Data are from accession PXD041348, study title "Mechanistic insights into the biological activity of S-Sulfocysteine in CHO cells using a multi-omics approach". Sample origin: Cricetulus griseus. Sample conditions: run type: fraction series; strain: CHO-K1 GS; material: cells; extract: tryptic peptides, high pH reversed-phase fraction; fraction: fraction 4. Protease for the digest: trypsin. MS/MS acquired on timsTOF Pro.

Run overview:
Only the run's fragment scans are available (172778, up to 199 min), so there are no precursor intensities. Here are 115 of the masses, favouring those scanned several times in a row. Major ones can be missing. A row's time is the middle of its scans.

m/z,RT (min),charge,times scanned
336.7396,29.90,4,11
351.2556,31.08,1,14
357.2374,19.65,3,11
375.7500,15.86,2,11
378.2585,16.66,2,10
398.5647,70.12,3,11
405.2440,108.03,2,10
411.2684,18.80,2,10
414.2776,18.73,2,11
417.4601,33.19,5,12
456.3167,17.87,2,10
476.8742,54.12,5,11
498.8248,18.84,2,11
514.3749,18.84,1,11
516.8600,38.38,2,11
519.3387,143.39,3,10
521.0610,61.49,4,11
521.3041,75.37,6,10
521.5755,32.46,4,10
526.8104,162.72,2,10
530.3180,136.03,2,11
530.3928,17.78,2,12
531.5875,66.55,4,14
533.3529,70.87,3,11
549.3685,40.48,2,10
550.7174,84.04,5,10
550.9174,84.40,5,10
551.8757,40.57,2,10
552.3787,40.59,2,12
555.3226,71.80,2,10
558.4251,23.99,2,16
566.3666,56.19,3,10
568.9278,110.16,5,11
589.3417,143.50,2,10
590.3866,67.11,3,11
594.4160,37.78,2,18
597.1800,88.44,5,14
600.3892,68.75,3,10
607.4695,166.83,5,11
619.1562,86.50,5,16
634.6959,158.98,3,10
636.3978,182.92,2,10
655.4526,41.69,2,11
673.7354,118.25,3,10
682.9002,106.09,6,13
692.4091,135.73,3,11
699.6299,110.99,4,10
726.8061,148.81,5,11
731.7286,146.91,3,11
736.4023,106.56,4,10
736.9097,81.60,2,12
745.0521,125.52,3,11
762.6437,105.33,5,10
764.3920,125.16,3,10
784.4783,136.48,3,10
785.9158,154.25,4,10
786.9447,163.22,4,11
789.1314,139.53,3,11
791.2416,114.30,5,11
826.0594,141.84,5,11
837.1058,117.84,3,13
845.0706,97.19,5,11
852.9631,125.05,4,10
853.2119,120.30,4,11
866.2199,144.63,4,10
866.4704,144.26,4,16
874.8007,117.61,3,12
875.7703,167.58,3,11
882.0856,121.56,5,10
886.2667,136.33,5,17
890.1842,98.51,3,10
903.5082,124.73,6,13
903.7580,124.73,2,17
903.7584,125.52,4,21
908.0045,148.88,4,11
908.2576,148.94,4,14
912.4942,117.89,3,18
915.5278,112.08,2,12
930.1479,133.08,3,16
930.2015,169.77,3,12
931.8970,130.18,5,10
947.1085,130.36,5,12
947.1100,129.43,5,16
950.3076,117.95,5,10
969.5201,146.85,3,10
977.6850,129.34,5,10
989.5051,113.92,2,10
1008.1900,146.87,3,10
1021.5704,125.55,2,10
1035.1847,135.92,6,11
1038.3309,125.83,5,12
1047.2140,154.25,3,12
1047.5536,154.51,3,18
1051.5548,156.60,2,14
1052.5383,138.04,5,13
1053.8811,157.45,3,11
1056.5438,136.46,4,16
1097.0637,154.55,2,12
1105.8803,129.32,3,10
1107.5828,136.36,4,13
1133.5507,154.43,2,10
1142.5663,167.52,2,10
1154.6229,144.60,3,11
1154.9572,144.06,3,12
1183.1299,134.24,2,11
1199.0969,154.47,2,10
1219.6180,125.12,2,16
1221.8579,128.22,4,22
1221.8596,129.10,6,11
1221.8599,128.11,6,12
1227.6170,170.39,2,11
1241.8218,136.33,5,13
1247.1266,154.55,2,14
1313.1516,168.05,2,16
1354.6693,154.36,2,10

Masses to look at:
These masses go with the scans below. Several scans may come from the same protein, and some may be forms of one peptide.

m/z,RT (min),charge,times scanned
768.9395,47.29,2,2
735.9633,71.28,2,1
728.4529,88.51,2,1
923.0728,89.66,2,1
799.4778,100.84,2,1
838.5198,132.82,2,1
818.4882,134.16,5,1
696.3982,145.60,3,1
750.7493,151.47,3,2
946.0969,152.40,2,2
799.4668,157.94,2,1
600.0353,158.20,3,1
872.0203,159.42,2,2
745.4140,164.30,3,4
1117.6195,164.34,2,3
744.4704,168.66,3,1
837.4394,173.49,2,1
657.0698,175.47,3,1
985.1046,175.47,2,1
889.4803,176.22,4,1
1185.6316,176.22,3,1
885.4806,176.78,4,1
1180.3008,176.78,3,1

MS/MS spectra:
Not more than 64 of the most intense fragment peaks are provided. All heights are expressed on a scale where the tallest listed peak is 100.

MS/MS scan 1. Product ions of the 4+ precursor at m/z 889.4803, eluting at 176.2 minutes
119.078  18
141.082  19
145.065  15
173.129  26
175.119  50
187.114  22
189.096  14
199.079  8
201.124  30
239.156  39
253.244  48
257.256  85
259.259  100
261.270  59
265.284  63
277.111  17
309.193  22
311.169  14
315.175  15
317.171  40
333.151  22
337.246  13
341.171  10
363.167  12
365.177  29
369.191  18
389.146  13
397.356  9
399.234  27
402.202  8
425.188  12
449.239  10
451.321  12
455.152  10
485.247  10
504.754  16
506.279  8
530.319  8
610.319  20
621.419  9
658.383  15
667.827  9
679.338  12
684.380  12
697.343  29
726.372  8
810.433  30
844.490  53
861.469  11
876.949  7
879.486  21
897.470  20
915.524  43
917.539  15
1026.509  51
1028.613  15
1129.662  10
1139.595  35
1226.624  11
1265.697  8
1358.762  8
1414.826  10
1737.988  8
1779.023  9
Annotated peaks:
ion	m/z
y1	175.119
y5	658.383
y7	844.490
y8	915.524
y9	1028.613
y10	1129.662
y12	1358.762
b3	610.319
b4	697.343
b5	810.433
b6	897.470
b7	1026.509
b8	1139.595
b9	1226.624
b4-H2O	679.338
Leading candidate: [TMTpro]-M[Oxidation]ASSLSELSGSVAQTVTQVQTTLASVQELLR - 90%
Protein: Peroxisomal membrane protein PEX14 (Pex14, A0A8C2N3Q5)

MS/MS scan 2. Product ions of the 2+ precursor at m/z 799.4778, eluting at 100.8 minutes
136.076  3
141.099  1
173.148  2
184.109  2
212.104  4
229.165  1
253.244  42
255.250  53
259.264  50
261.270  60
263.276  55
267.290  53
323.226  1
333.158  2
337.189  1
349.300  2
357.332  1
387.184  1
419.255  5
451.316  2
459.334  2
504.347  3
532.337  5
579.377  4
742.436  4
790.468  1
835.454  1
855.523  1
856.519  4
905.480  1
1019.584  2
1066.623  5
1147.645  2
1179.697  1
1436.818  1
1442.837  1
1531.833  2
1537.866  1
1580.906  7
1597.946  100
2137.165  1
Annotated peaks:
ion	m/z
y1	451.316
y2	579.377
y3	742.436
y4	855.523
y6	1066.623
y7	1179.697
b1	419.255
b2	532.337
b5	856.519
b6	1019.584
b7	1147.645
a2	504.347
prec-H2O 2+	790.468
prec	1597.946
imm Y	136.076
Leading candidate: [TMTpro]-NLPNLYQK[TMTpro] - 90%
Protein: Stress-induced-phosphoprotein 1 (STIP1, O54981)

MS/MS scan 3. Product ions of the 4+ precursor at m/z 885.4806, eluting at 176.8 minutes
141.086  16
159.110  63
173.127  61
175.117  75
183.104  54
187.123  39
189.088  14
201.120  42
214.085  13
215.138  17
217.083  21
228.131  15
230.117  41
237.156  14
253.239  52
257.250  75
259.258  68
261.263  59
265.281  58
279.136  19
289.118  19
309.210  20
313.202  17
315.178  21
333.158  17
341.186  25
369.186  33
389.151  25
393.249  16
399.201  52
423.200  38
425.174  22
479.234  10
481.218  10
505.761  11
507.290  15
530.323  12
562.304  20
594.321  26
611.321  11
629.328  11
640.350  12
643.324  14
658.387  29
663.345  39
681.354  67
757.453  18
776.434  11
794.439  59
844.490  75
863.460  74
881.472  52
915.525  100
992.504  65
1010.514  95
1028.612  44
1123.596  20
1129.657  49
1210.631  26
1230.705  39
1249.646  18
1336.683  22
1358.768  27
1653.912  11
Compared with scan 1, this peptide measures about 16.00 Da lighter. The peaks in common include that scan's y1, y5, y7, y8, y9, y10 and y12. Shifted by that mass: scan 1's b3 to 594.321, b4 to 681.354, b5 to 794.439, b6 to 881.472, b7 to 1010.514.
Annotated peaks:
ion	m/z
y1	175.117
y4	530.323
y5	658.387
y6	757.453
y7	844.490
y8	915.525
y9	1028.612
y10	1129.657
y11	1230.705
y12	1358.768
b2	507.290
b3	594.321
b4	681.354
b5	794.439
b6	881.472
b7	1010.514
b8	1123.596
b9	1210.631
b4-H2O	663.345
b5-H2O	776.434
b6-H2O	863.460
b7-H2O	992.504
b10-H2O	1249.646
b11-H2O	1336.683
SE-CO internal	189.088
TL internal	215.138
SE internal	217.083
Leading candidate: [TMTpro]-MASSLSELSGSVAQTVTQVQTTLASVQELLR - 99%
Protein: Peroxisomal membrane protein PEX14 (Pex14, A0A8C2N3Q5)

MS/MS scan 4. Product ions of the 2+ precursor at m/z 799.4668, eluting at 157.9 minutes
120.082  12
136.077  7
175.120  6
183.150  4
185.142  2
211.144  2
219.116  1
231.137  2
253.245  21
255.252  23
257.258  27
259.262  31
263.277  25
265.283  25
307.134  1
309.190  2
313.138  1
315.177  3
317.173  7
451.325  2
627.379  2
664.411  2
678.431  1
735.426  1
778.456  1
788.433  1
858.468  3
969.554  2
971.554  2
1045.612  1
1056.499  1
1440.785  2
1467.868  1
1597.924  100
Annotated peaks:
ion	m/z
y1	175.120
y5	627.379
y9	1045.612
b5	858.468
b6	971.554
prec	1597.924
imm F	120.082
Leading candidate: [TMTpro]-TFSFAIPLIER - 90%
Protein: ATP-dependent RNA helicase DDX50 (Ddx50, A0A8C2MQ86)

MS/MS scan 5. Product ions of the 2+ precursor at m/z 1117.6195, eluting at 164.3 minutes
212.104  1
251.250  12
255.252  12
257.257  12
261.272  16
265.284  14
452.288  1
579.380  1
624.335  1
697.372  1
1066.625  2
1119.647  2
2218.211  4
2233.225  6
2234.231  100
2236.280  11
Annotated peaks:
ion	m/z
y2	579.380
y6	1066.625
b1	452.288
b3	697.372
prec	2234.231
Leading candidate: [TMTpro]-FMNPFNLPNLYQK[TMTpro] - 90%
Protein: Stress-induced-phosphoprotein 1 (STIP1, O54981)

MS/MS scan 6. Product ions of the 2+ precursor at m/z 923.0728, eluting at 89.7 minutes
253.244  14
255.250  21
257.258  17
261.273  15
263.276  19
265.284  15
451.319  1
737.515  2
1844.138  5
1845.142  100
Annotated peaks:
ion	m/z
y1	451.319
b1	737.515
prec	1845.142
Leading candidate: [TMTpro]-K[TMTpro]AAALEAMK[TMTpro] - 90%
Protein: Stress-induced-phosphoprotein 1 (STIP1, O54981)

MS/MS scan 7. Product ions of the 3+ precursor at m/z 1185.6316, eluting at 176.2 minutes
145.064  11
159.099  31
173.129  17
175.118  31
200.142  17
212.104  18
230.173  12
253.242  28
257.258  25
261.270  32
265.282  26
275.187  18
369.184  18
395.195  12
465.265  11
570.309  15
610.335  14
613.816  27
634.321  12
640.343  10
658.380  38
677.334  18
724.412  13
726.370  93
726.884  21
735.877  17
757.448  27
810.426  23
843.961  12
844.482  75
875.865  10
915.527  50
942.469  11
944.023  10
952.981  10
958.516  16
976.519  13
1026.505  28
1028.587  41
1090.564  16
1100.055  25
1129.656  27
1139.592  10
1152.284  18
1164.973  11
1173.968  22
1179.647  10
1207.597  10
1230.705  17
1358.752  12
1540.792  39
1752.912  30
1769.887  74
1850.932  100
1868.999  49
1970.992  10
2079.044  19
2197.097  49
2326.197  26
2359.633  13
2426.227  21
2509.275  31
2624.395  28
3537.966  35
The same neutral mass as scan 1, in a different charge state and at about the same time. Recurring here: scan 1's b7, b8, y1, y5, y7, y8, y10 and y12.
Annotated peaks:
ion	m/z
y1	175.118
y5	658.380
y6	757.448
y7	844.482
y8	915.527
y9	1028.587
y10	1129.656
y11	1230.705
y12	1358.752
y15 2+	843.961
y17 2+	944.023
b5	810.426
b7	1026.505
b8	1139.592
b13	1540.792
b15	1769.887
b19	2197.097
b21	2426.227
y17-H2O	1868.999
b16-H2O	1850.932
b22-H2O	2509.275
prec-H2O 3+	1179.647
Leading candidate: [TMTpro]-M[Oxidation]ASSLSELSGSVAQTVTQVQTTLASVQELLR - 99%
Protein: Peroxisomal membrane protein PEX14 (Pex14, A0A8C2N3Q5)

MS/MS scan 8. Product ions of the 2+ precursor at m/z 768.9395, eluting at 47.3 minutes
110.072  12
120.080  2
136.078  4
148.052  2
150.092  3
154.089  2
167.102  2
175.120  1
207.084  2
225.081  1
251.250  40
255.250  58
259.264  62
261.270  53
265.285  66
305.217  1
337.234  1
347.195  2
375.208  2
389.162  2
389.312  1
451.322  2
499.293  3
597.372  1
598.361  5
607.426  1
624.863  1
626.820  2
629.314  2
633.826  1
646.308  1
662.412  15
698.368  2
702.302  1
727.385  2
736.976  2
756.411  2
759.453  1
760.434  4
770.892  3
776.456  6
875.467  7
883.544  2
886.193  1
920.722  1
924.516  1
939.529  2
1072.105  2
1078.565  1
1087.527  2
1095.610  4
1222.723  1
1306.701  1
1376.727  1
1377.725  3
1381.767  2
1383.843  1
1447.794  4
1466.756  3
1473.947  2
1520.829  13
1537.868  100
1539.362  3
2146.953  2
Annotated peaks:
ion	m/z
y1	451.322
y3	662.412
y4	776.456
y7	1095.610
b2	499.293
b3	598.361
b5	875.467
prec-NH3 2+	760.434
imm H	110.072
Leading candidate: [TMTpro]-HGVYNPNK[TMTpro] - 90%
Protein: Malate dehydrogenase (H671_4g12240, A0A061I397)

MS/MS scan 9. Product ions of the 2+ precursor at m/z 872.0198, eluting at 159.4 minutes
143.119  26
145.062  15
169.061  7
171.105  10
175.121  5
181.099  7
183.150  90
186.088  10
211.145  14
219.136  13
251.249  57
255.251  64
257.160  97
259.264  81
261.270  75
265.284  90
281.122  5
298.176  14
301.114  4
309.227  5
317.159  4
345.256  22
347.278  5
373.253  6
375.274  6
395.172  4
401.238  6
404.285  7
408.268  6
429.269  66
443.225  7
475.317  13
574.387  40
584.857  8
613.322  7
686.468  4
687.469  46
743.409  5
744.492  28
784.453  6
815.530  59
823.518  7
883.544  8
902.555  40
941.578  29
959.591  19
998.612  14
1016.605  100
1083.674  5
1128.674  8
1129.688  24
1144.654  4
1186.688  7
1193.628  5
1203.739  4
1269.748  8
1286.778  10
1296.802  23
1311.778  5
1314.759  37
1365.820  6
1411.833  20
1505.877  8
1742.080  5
Annotated peaks:
ion	m/z
y2	219.136
y4	429.269
y8	784.453
b1	404.285
b2	475.317
b3	574.387
b4	687.469
b5	744.492
b6	815.530
b7	902.555
b8	959.591
b9	1016.605
b10	1129.688
b11	1186.688
b12	1314.759
b13	1411.833
b8-H2O	941.578
b9-H2O	998.612
a12	1286.778
PLS internal	298.176
Leading candidate: [TMTpro]-VAVLGASGGIGQPLSL - 99%
Protein: Malate dehydrogenase (H671_4g12240, A0A061I397)

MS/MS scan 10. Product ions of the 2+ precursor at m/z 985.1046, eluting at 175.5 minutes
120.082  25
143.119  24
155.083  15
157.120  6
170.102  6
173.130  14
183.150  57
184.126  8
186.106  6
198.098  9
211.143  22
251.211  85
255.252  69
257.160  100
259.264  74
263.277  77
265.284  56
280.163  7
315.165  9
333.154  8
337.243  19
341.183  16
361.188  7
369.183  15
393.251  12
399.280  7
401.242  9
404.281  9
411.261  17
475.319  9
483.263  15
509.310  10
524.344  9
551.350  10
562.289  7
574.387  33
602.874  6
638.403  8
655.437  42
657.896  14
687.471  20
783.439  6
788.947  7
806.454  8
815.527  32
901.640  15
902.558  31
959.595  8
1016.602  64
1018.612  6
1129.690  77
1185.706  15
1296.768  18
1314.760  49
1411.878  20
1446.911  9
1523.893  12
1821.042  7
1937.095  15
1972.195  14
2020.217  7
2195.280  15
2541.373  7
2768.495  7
Against scan 9, the neutral mass is about 226.17 Da heavier. Recurring here: that scan's b2, b3, b4, b6, b7, b9, b10 and b12. Moved by the same mass: that scan's y4 to 655.437 (y6 here).
Annotated peaks:
ion	m/z
y6	655.437
b1	404.281
b2	475.319
b3	574.387
b4	687.471
b6	815.527
b7	902.558
b9	1016.602
b10	1129.690
b12	1314.760
b12-H2O	1296.768
SGGI internal	315.165
PLSL internal	411.261
PLSLL internal	524.344
Leading candidate: [TMTpro]-VAVLGASGGIGQPLSLLL - 99%
Protein: Malate dehydrogenase (H671_4g12240, A0A061I397)

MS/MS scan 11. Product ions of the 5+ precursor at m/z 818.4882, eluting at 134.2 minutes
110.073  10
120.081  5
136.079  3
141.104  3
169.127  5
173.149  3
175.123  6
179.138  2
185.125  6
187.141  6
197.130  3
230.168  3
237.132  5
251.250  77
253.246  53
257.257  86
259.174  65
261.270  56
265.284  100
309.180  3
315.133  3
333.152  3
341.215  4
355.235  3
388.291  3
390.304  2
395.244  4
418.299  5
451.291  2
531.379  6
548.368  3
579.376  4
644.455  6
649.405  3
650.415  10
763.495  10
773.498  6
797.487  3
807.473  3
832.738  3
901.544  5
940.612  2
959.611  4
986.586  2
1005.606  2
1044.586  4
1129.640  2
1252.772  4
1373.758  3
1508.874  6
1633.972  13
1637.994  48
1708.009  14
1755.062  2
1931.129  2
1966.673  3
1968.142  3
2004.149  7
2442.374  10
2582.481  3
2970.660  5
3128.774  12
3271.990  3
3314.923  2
Annotated peaks:
ion	m/z
y2	579.376
y3	650.415
y4	763.495
y6	959.611
y12 2+	986.586
b1	418.299
b2	531.379
b3	644.455
b4	773.498
b9	1708.009
b12	2004.149
a1	390.304
imm H	110.073
Leading candidate: [TMTpro]-LILEQMQK[TMTpro]DPQALSEHLK[TMTpro]NPVIAQK[TMTpro] - 90%
Protein: Stress-induced-phosphoprotein 1 (STIP1, O54981)

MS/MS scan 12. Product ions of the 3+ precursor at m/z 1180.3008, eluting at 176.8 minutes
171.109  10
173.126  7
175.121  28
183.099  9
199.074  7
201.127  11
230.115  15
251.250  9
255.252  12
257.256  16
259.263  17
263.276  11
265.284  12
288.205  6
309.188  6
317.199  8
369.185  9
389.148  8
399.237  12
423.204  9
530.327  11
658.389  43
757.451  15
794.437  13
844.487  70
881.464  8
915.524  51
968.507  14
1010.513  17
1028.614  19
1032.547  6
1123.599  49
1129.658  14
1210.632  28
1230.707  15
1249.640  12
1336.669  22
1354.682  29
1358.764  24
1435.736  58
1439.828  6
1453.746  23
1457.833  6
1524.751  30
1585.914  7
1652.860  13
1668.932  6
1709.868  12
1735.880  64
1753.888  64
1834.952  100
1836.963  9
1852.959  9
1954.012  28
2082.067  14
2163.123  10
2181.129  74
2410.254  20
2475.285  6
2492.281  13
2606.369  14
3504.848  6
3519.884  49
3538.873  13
Same neutral mass as scan 3, at another charge and at about the same time. The peaks in common include scan 3's y5, y6, y7, y8, y9, y10, y11 and y12.
Annotated peaks:
ion	m/z
y1	175.121
y2	288.205
y4	530.327
y5	658.389
y6	757.451
y7	844.487
y8	915.524
y9	1028.614
y10	1129.658
y11	1230.707
y12	1358.764
y13	1457.833
y14	1585.914
b5	794.437
b6	881.464
b7	1010.513
b8	1123.599
b9	1210.632
b11	1354.682
b12	1453.746
b14	1652.860
b15	1753.888
b16	1852.959
b17	1954.012
b18	2082.067
b19	2181.129
b21	2410.254
y13-H2O	1439.828
y15-H2O	1668.932
b10-H2O	1249.640
b11-H2O	1336.669
b12-H2O	1435.736
b15-H2O	1735.880
b16-H2O	1834.952
b19-H2O	2163.123
b23-H2O	2606.369
prec	3538.873
QT internal	230.115
Leading candidate: [TMTpro]-MASSLSELSGSVAQTVTQVQTTLASVQELLR - 99%
Protein: Peroxisomal membrane protein PEX14 (Pex14, A0A8C2N3Q5)

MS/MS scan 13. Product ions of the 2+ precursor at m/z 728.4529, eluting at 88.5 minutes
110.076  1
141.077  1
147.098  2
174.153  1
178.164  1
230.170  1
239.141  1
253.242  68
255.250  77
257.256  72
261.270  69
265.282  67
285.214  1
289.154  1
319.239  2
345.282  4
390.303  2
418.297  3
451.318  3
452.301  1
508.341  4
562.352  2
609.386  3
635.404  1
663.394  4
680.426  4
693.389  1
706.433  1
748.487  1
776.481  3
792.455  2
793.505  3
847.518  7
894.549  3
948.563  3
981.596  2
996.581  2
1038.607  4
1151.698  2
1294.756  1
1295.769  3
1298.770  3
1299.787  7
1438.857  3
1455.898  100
Annotated peaks:
ion	m/z
y1	451.318
y2	508.341
y3	609.386
y4	680.426
y5	793.505
y6	894.549
y7	981.596
y8	1038.607
b1	418.297
b3	562.352
b4	663.394
b5	776.481
b6	847.518
b7	948.563
a1	390.303
a4	635.404
a5	748.487
prec	1455.898
Leading candidate: [TMTpro]-LGSTLATGK[TMTpro] - 90%
Protein: U3 small nucleolar RNA-associated protein 4 homolog (Utp4, A0A9J7FJ82)

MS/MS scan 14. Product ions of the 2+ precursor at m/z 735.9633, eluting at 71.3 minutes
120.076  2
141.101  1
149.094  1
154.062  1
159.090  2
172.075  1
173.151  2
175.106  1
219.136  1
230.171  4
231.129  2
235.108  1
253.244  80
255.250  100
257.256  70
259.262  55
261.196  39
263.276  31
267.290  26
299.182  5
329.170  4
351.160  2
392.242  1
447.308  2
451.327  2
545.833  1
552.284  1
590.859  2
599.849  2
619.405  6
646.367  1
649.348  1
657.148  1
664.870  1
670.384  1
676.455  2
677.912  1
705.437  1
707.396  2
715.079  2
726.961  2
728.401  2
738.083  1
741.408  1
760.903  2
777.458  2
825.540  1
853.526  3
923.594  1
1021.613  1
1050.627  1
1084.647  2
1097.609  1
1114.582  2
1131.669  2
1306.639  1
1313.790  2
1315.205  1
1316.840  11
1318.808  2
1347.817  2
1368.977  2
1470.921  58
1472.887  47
Annotated peaks: no ion series assigned
Leading candidate: no confident match

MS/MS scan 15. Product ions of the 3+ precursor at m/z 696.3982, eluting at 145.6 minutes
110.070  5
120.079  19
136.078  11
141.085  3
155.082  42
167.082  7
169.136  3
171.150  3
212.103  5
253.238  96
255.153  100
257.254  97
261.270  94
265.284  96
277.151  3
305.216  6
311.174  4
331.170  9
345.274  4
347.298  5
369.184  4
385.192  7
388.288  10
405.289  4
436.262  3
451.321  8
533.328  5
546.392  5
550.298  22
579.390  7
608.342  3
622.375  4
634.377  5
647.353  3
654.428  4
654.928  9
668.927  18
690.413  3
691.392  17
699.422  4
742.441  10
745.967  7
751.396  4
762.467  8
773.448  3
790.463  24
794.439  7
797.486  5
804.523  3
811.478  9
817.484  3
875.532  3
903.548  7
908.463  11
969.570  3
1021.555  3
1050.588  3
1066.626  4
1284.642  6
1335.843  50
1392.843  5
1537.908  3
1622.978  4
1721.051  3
Relative to scan 2, the neutral mass is about 489.23 Da heavier. Recurring here: scan 2's y1, y3 and y6. Shifted by that mass: scan 2's b2 to 1021.555 (b6 here).
Annotated peaks:
ion	m/z
y1	451.321
y3	742.441
y5	969.570
y6	1066.626
b1	436.262
b2	550.298
b3	647.353
b5	908.463
b6	1021.555
imm F	120.079
imm Y	136.078
whole tag	305.216
Leading candidate: [TMTpro]-MNPFNLPNLYQK[TMTpro] - 80%
Protein: Stress-induced-phosphoprotein 1 (STIP1, O54981), if the peptide is right

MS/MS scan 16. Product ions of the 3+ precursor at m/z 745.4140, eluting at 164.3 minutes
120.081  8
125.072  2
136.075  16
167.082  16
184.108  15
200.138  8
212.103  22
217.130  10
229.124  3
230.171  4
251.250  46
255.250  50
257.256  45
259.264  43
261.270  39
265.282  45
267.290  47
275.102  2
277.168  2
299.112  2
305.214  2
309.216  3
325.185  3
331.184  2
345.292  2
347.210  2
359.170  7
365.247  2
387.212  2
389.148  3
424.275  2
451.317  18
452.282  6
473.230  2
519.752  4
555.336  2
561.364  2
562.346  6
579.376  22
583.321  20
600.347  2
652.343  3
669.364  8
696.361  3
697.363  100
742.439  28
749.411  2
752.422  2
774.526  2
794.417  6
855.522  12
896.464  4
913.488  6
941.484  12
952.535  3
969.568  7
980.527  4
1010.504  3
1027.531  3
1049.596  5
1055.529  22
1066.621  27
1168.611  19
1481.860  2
Same neutral mass as scan 5, in a different charge state and at about the same time. Shared peaks include that scan's b1, b3, y2 and y6.
Annotated peaks:
ion	m/z
y1	451.317
y2	579.376
y3	742.439
y4	855.522
y5	969.568
y6	1066.621
b1	452.282
b2	583.321
b3	697.363
b4	794.417
b5	941.484
b6	1055.529
b7	1168.611
y2-H2O	561.364
y2-NH3	562.346
y5-NH3	952.535
y6-NH3	1049.596
a3	669.364
a5	913.488
a6	1027.531
NP-CO internal	184.108
NP internal	212.103
NLP internal	325.185
NPF internal	359.170
imm F	120.081
imm Y	136.075
whole tag	305.214
Leading candidate: [TMTpro]-FMNPFNLPNLYQK[TMTpro] - 99%
Protein: Stress-induced-phosphoprotein 1 (STIP1, O54981)

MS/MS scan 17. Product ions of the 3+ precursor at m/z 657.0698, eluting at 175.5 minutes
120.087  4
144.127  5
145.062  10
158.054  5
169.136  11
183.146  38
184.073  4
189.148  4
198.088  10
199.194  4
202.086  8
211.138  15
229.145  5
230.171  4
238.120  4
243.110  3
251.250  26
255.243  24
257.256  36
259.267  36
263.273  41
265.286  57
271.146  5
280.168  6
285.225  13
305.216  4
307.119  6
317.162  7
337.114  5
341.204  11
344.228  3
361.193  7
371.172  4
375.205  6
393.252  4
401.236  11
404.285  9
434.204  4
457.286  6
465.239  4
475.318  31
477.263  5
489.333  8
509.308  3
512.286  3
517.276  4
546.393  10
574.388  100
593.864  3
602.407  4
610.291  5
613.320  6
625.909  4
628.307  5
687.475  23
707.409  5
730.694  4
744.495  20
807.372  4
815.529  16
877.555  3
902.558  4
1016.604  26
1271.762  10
The same neutral mass as scan 10, in a different charge state and at about the same time. Recurring here: that scan's b1, b2, b3, b4, b6, b7 and b9.
Annotated peaks:
ion	m/z
b1	404.285
b2	475.318
b3	574.388
b4	687.475
b5	744.495
b6	815.529
b7	902.558
b9	1016.604
a3	546.393
whole tag	305.216
Leading candidate: [TMTpro]-VAVLGASGGIGQPLSLLL - 85%
Protein: Malate dehydrogenase (H671_4g12240, A0A061I397)

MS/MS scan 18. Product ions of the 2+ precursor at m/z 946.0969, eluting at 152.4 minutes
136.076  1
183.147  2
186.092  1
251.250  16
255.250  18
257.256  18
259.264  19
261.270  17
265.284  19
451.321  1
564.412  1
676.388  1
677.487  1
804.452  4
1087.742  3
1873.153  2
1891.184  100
Annotated peaks:
ion	m/z
y1	451.321
y2	564.412
y3	677.487
y7	1087.742
b5	676.388
b6	804.452
prec	1891.184
Leading candidate: [TMTpro]-SGGIGQPLSLLLK[TMTpro] - 90%
Protein: Malate dehydrogenase (H671_4g12240, A0A061I397)

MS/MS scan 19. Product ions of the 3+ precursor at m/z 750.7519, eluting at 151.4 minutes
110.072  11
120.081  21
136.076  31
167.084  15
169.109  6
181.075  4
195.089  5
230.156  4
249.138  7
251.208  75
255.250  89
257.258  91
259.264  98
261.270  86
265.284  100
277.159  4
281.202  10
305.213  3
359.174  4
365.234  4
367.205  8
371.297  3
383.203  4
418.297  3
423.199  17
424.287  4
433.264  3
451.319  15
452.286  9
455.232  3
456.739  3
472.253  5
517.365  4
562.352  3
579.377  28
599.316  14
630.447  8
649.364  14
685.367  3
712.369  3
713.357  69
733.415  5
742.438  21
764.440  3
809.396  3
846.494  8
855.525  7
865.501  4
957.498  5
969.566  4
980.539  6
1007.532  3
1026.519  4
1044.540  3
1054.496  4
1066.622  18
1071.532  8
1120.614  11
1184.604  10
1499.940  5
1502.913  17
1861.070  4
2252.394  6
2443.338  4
Relative to scan 5, this peptide measures about 16.01 Da heavier. The peaks in common include scan 5's b1, y2 and y6.
Annotated peaks:
ion	m/z
y1	451.319
y2	579.377
y3	742.438
y4	855.525
y5	969.566
y6	1066.622
b1	452.286
b2	599.316
b3	713.357
b6	1071.532
b7	1184.604
y2-NH3	562.352
b3-CH4SO	649.364
b6-NH3	1054.496
b7-CH4SO	1120.614
a1	424.287
a3	685.367
PFNL internal	472.253
imm F	120.081
imm Y	136.076
whole tag	305.213
Leading candidate: [TMTpro]-FM[Oxidation]NPFNLPNLYQK[TMTpro] - 90%
Protein: Stress-induced-phosphoprotein 1 (STIP1, O54981)

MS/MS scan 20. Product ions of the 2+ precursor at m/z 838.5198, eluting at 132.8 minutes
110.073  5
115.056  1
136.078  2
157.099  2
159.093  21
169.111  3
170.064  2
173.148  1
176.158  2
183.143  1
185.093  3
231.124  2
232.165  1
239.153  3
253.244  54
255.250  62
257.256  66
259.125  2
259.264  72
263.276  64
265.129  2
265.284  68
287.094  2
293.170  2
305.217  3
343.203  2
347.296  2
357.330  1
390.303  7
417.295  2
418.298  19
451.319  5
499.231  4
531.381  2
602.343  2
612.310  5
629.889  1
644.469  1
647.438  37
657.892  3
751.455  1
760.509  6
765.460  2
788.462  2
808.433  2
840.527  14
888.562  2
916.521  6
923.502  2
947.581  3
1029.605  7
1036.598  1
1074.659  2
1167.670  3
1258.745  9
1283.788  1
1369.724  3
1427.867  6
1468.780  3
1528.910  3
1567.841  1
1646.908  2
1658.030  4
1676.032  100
Annotated peaks:
ion	m/z
y1	451.319
y3	647.438
y6	1074.659
y8	1258.745
b1	418.298
b4	788.462
b5	916.521
b6	1029.605
a1	390.303
prec	1676.032
imm W	159.093
Leading candidate: [TMTpro]-IPSWQIPVK[TMTpro] - 98%
Protein: Peroxisomal membrane protein PEX14 (Pex14, A0A8C2N3Q5)

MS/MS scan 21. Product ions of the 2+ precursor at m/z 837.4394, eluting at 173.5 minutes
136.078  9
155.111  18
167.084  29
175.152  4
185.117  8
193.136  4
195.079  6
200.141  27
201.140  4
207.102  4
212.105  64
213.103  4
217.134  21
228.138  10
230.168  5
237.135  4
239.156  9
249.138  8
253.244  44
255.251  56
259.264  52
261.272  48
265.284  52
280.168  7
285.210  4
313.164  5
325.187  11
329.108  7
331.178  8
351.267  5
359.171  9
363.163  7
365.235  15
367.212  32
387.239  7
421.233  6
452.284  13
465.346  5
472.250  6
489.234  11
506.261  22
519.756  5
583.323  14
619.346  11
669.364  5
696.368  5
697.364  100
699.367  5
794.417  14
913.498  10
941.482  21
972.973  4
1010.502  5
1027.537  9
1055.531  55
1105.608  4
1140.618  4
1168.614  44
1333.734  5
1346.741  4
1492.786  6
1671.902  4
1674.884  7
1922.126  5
Relative to scan 16, the neutral mass is about 560.36 Da lighter. The peaks in common include that scan's b1, b2, b3, b4, b5, b6 and b7. Shifted by that mass: scan 16's y6 to 506.261 (y4 here).
Annotated peaks:
ion	m/z
y4	506.261
y5	619.346
b1	452.284
b2	583.323
b3	697.364
b4	794.417
b5	941.482
b6	1055.531
b7	1168.614
b10	1492.786
y4-NH3	489.234
a3	669.364
a5	913.498
a6	1027.537
a7	1140.618
NLP internal	325.187
NPF internal	359.171
imm Y	136.078
Leading candidate: [TMTpro]-FMNPFNLPNLY - 99%
Protein: Stress-induced-phosphoprotein 1 (STIP1, O54981)

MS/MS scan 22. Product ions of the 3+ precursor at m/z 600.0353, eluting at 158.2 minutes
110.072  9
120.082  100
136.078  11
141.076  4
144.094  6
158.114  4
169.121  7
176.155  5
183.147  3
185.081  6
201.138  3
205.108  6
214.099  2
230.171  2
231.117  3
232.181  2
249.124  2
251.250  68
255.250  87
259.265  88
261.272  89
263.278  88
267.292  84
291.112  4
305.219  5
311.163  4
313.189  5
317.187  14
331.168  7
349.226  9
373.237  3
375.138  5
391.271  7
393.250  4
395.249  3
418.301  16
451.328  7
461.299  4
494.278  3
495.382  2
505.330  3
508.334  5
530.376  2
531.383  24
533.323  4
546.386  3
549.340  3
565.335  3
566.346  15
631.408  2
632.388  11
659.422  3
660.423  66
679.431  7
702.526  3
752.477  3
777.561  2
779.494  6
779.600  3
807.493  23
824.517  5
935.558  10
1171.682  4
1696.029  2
Annotated peaks:
ion	m/z
y2	566.346
y3	679.431
b1	418.301
b2	531.383
b3	660.423
b4	807.493
b5	935.558
b9-NH3 2+	824.517
a4	779.494
QLA internal	313.189
imm F	120.082
Leading candidate: [TMTpro]-LLEFQLALK[TMTpro]D - 99%
Protein: Stress-induced-phosphoprotein 1 (STIP1, O54981)

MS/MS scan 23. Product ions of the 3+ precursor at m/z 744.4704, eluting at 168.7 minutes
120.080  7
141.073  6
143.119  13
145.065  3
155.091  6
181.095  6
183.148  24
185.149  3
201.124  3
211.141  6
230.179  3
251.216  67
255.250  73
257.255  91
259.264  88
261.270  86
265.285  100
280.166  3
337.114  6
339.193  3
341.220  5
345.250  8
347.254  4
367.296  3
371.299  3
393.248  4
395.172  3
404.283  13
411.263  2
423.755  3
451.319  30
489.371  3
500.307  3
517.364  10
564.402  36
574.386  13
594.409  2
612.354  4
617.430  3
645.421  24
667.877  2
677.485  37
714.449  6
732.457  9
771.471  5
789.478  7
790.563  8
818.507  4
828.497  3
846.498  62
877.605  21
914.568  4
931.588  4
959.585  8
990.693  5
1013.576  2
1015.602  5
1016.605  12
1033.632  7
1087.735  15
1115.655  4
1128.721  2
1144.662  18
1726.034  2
Relative to scan 18, this peptide measures about 340.21 Da heavier. Shared peaks include scan 18's y1, y2, y3 and y7. Shifted by that mass: scan 18's b5 to 1016.605 (b9 here), b6 to 1144.662 (b10 here).
Annotated peaks:
ion	m/z
y1	451.319
y2	564.402
y3	677.485
y4	790.563
y5	877.605
y6	990.693
y7	1087.735
y16 2+	914.568
b1	404.283
b2	517.364
b3	574.386
b4	645.421
b5	732.457
b6	789.478
b7	846.498
b8	959.585
b9	1016.605
b10	1144.662
b5-H2O	714.449
b6-H2O	771.471
b7-H2O	828.497
a2	489.371
a4	617.430
a7	818.507
a8	931.588
Leading candidate: [TMTpro]-VLGASGGIGQPLSLLLK[TMTpro] - 99%
Protein: Malate dehydrogenase (H671_4g12240, A0A061I397)

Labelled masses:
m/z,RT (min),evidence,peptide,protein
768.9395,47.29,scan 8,[TMTpro]-HGVYNPNK[TMTpro],Malate dehydrogenase (A0A061I397)
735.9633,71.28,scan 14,no label,-
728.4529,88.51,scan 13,[TMTpro]-LGSTLATGK[TMTpro],Utp4
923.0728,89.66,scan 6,[TMTpro]-K[TMTpro]AAALEAMK[TMTpro],STIP1
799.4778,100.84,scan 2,[TMTpro]-NLPNLYQK[TMTpro],STIP1
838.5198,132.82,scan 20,[TMTpro]-IPSWQIPVK[TMTpro],Pex14
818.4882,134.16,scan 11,[TMTpro]-LILEQMQK[TMTpro]DPQALSEHLK[TMTpro]NPVIAQK[TMTpro],STIP1
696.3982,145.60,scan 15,[TMTpro]-MNPFNLPNLYQK[TMTpro] (uncertain),"STIP1, if the peptide is right"
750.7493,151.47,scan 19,[TMTpro]-FM[Oxidation]NPFNLPNLYQK[TMTpro],STIP1
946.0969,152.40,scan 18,[TMTpro]-SGGIGQPLSLLLK[TMTpro],Malate dehydrogenase (A0A061I397)
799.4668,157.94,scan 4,[TMTpro]-TFSFAIPLIER,Ddx50
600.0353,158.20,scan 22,[TMTpro]-LLEFQLALK[TMTpro]D,STIP1
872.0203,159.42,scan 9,[TMTpro]-VAVLGASGGIGQPLSL,Malate dehydrogenase (A0A061I397)
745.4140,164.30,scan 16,[TMTpro]-FMNPFNLPNLYQK[TMTpro],STIP1
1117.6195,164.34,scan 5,[TMTpro]-FMNPFNLPNLYQK[TMTpro],STIP1
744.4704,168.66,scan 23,[TMTpro]-VLGASGGIGQPLSLLLK[TMTpro],Malate dehydrogenase (A0A061I397)
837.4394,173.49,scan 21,[TMTpro]-FMNPFNLPNLY,STIP1
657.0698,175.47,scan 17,[TMTpro]-VAVLGASGGIGQPLSLLL,Malate dehydrogenase (A0A061I397)
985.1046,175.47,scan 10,[TMTpro]-VAVLGASGGIGQPLSLLL,Malate dehydrogenase (A0A061I397)
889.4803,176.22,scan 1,[TMTpro]-M[Oxidation]ASSLSELSGSVAQTVTQVQTTLASVQELLR,Pex14
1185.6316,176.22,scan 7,[TMTpro]-M[Oxidation]ASSLSELSGSVAQTVTQVQTTLASVQELLR,Pex14
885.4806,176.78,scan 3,[TMTpro]-MASSLSELSGSVAQTVTQVQTTLASVQELLR,Pex14
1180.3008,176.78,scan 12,[TMTpro]-MASSLSELSGSVAQTVTQVQTTLASVQELLR,Pex14

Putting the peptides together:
- Scans 1, 3, 7, 12 and 20: 2 peptides of Peroxisomal membrane protein PEX14 (Pex14, A0A8C2N3Q5). These scans cover residues 150-180 and 240-248 of its 380 residues.
- Scans 2, 5, 6, 11, 16, 19, 21 and 22: 6 peptides of Stress-induced-phosphoprotein 1 (STIP1, O54981). These scans cover residues 124-136, 407-416, 434-442 and 506-530 of its 543 residues. Scan 15 may belong here too.
- Scans 8, 9, 10, 17, 18 and 23: 5 peptides of Malate dehydrogenase (H671_4g12240, A0A061I397). These scans cover residues 65-83 and 172-179 of its 380 residues.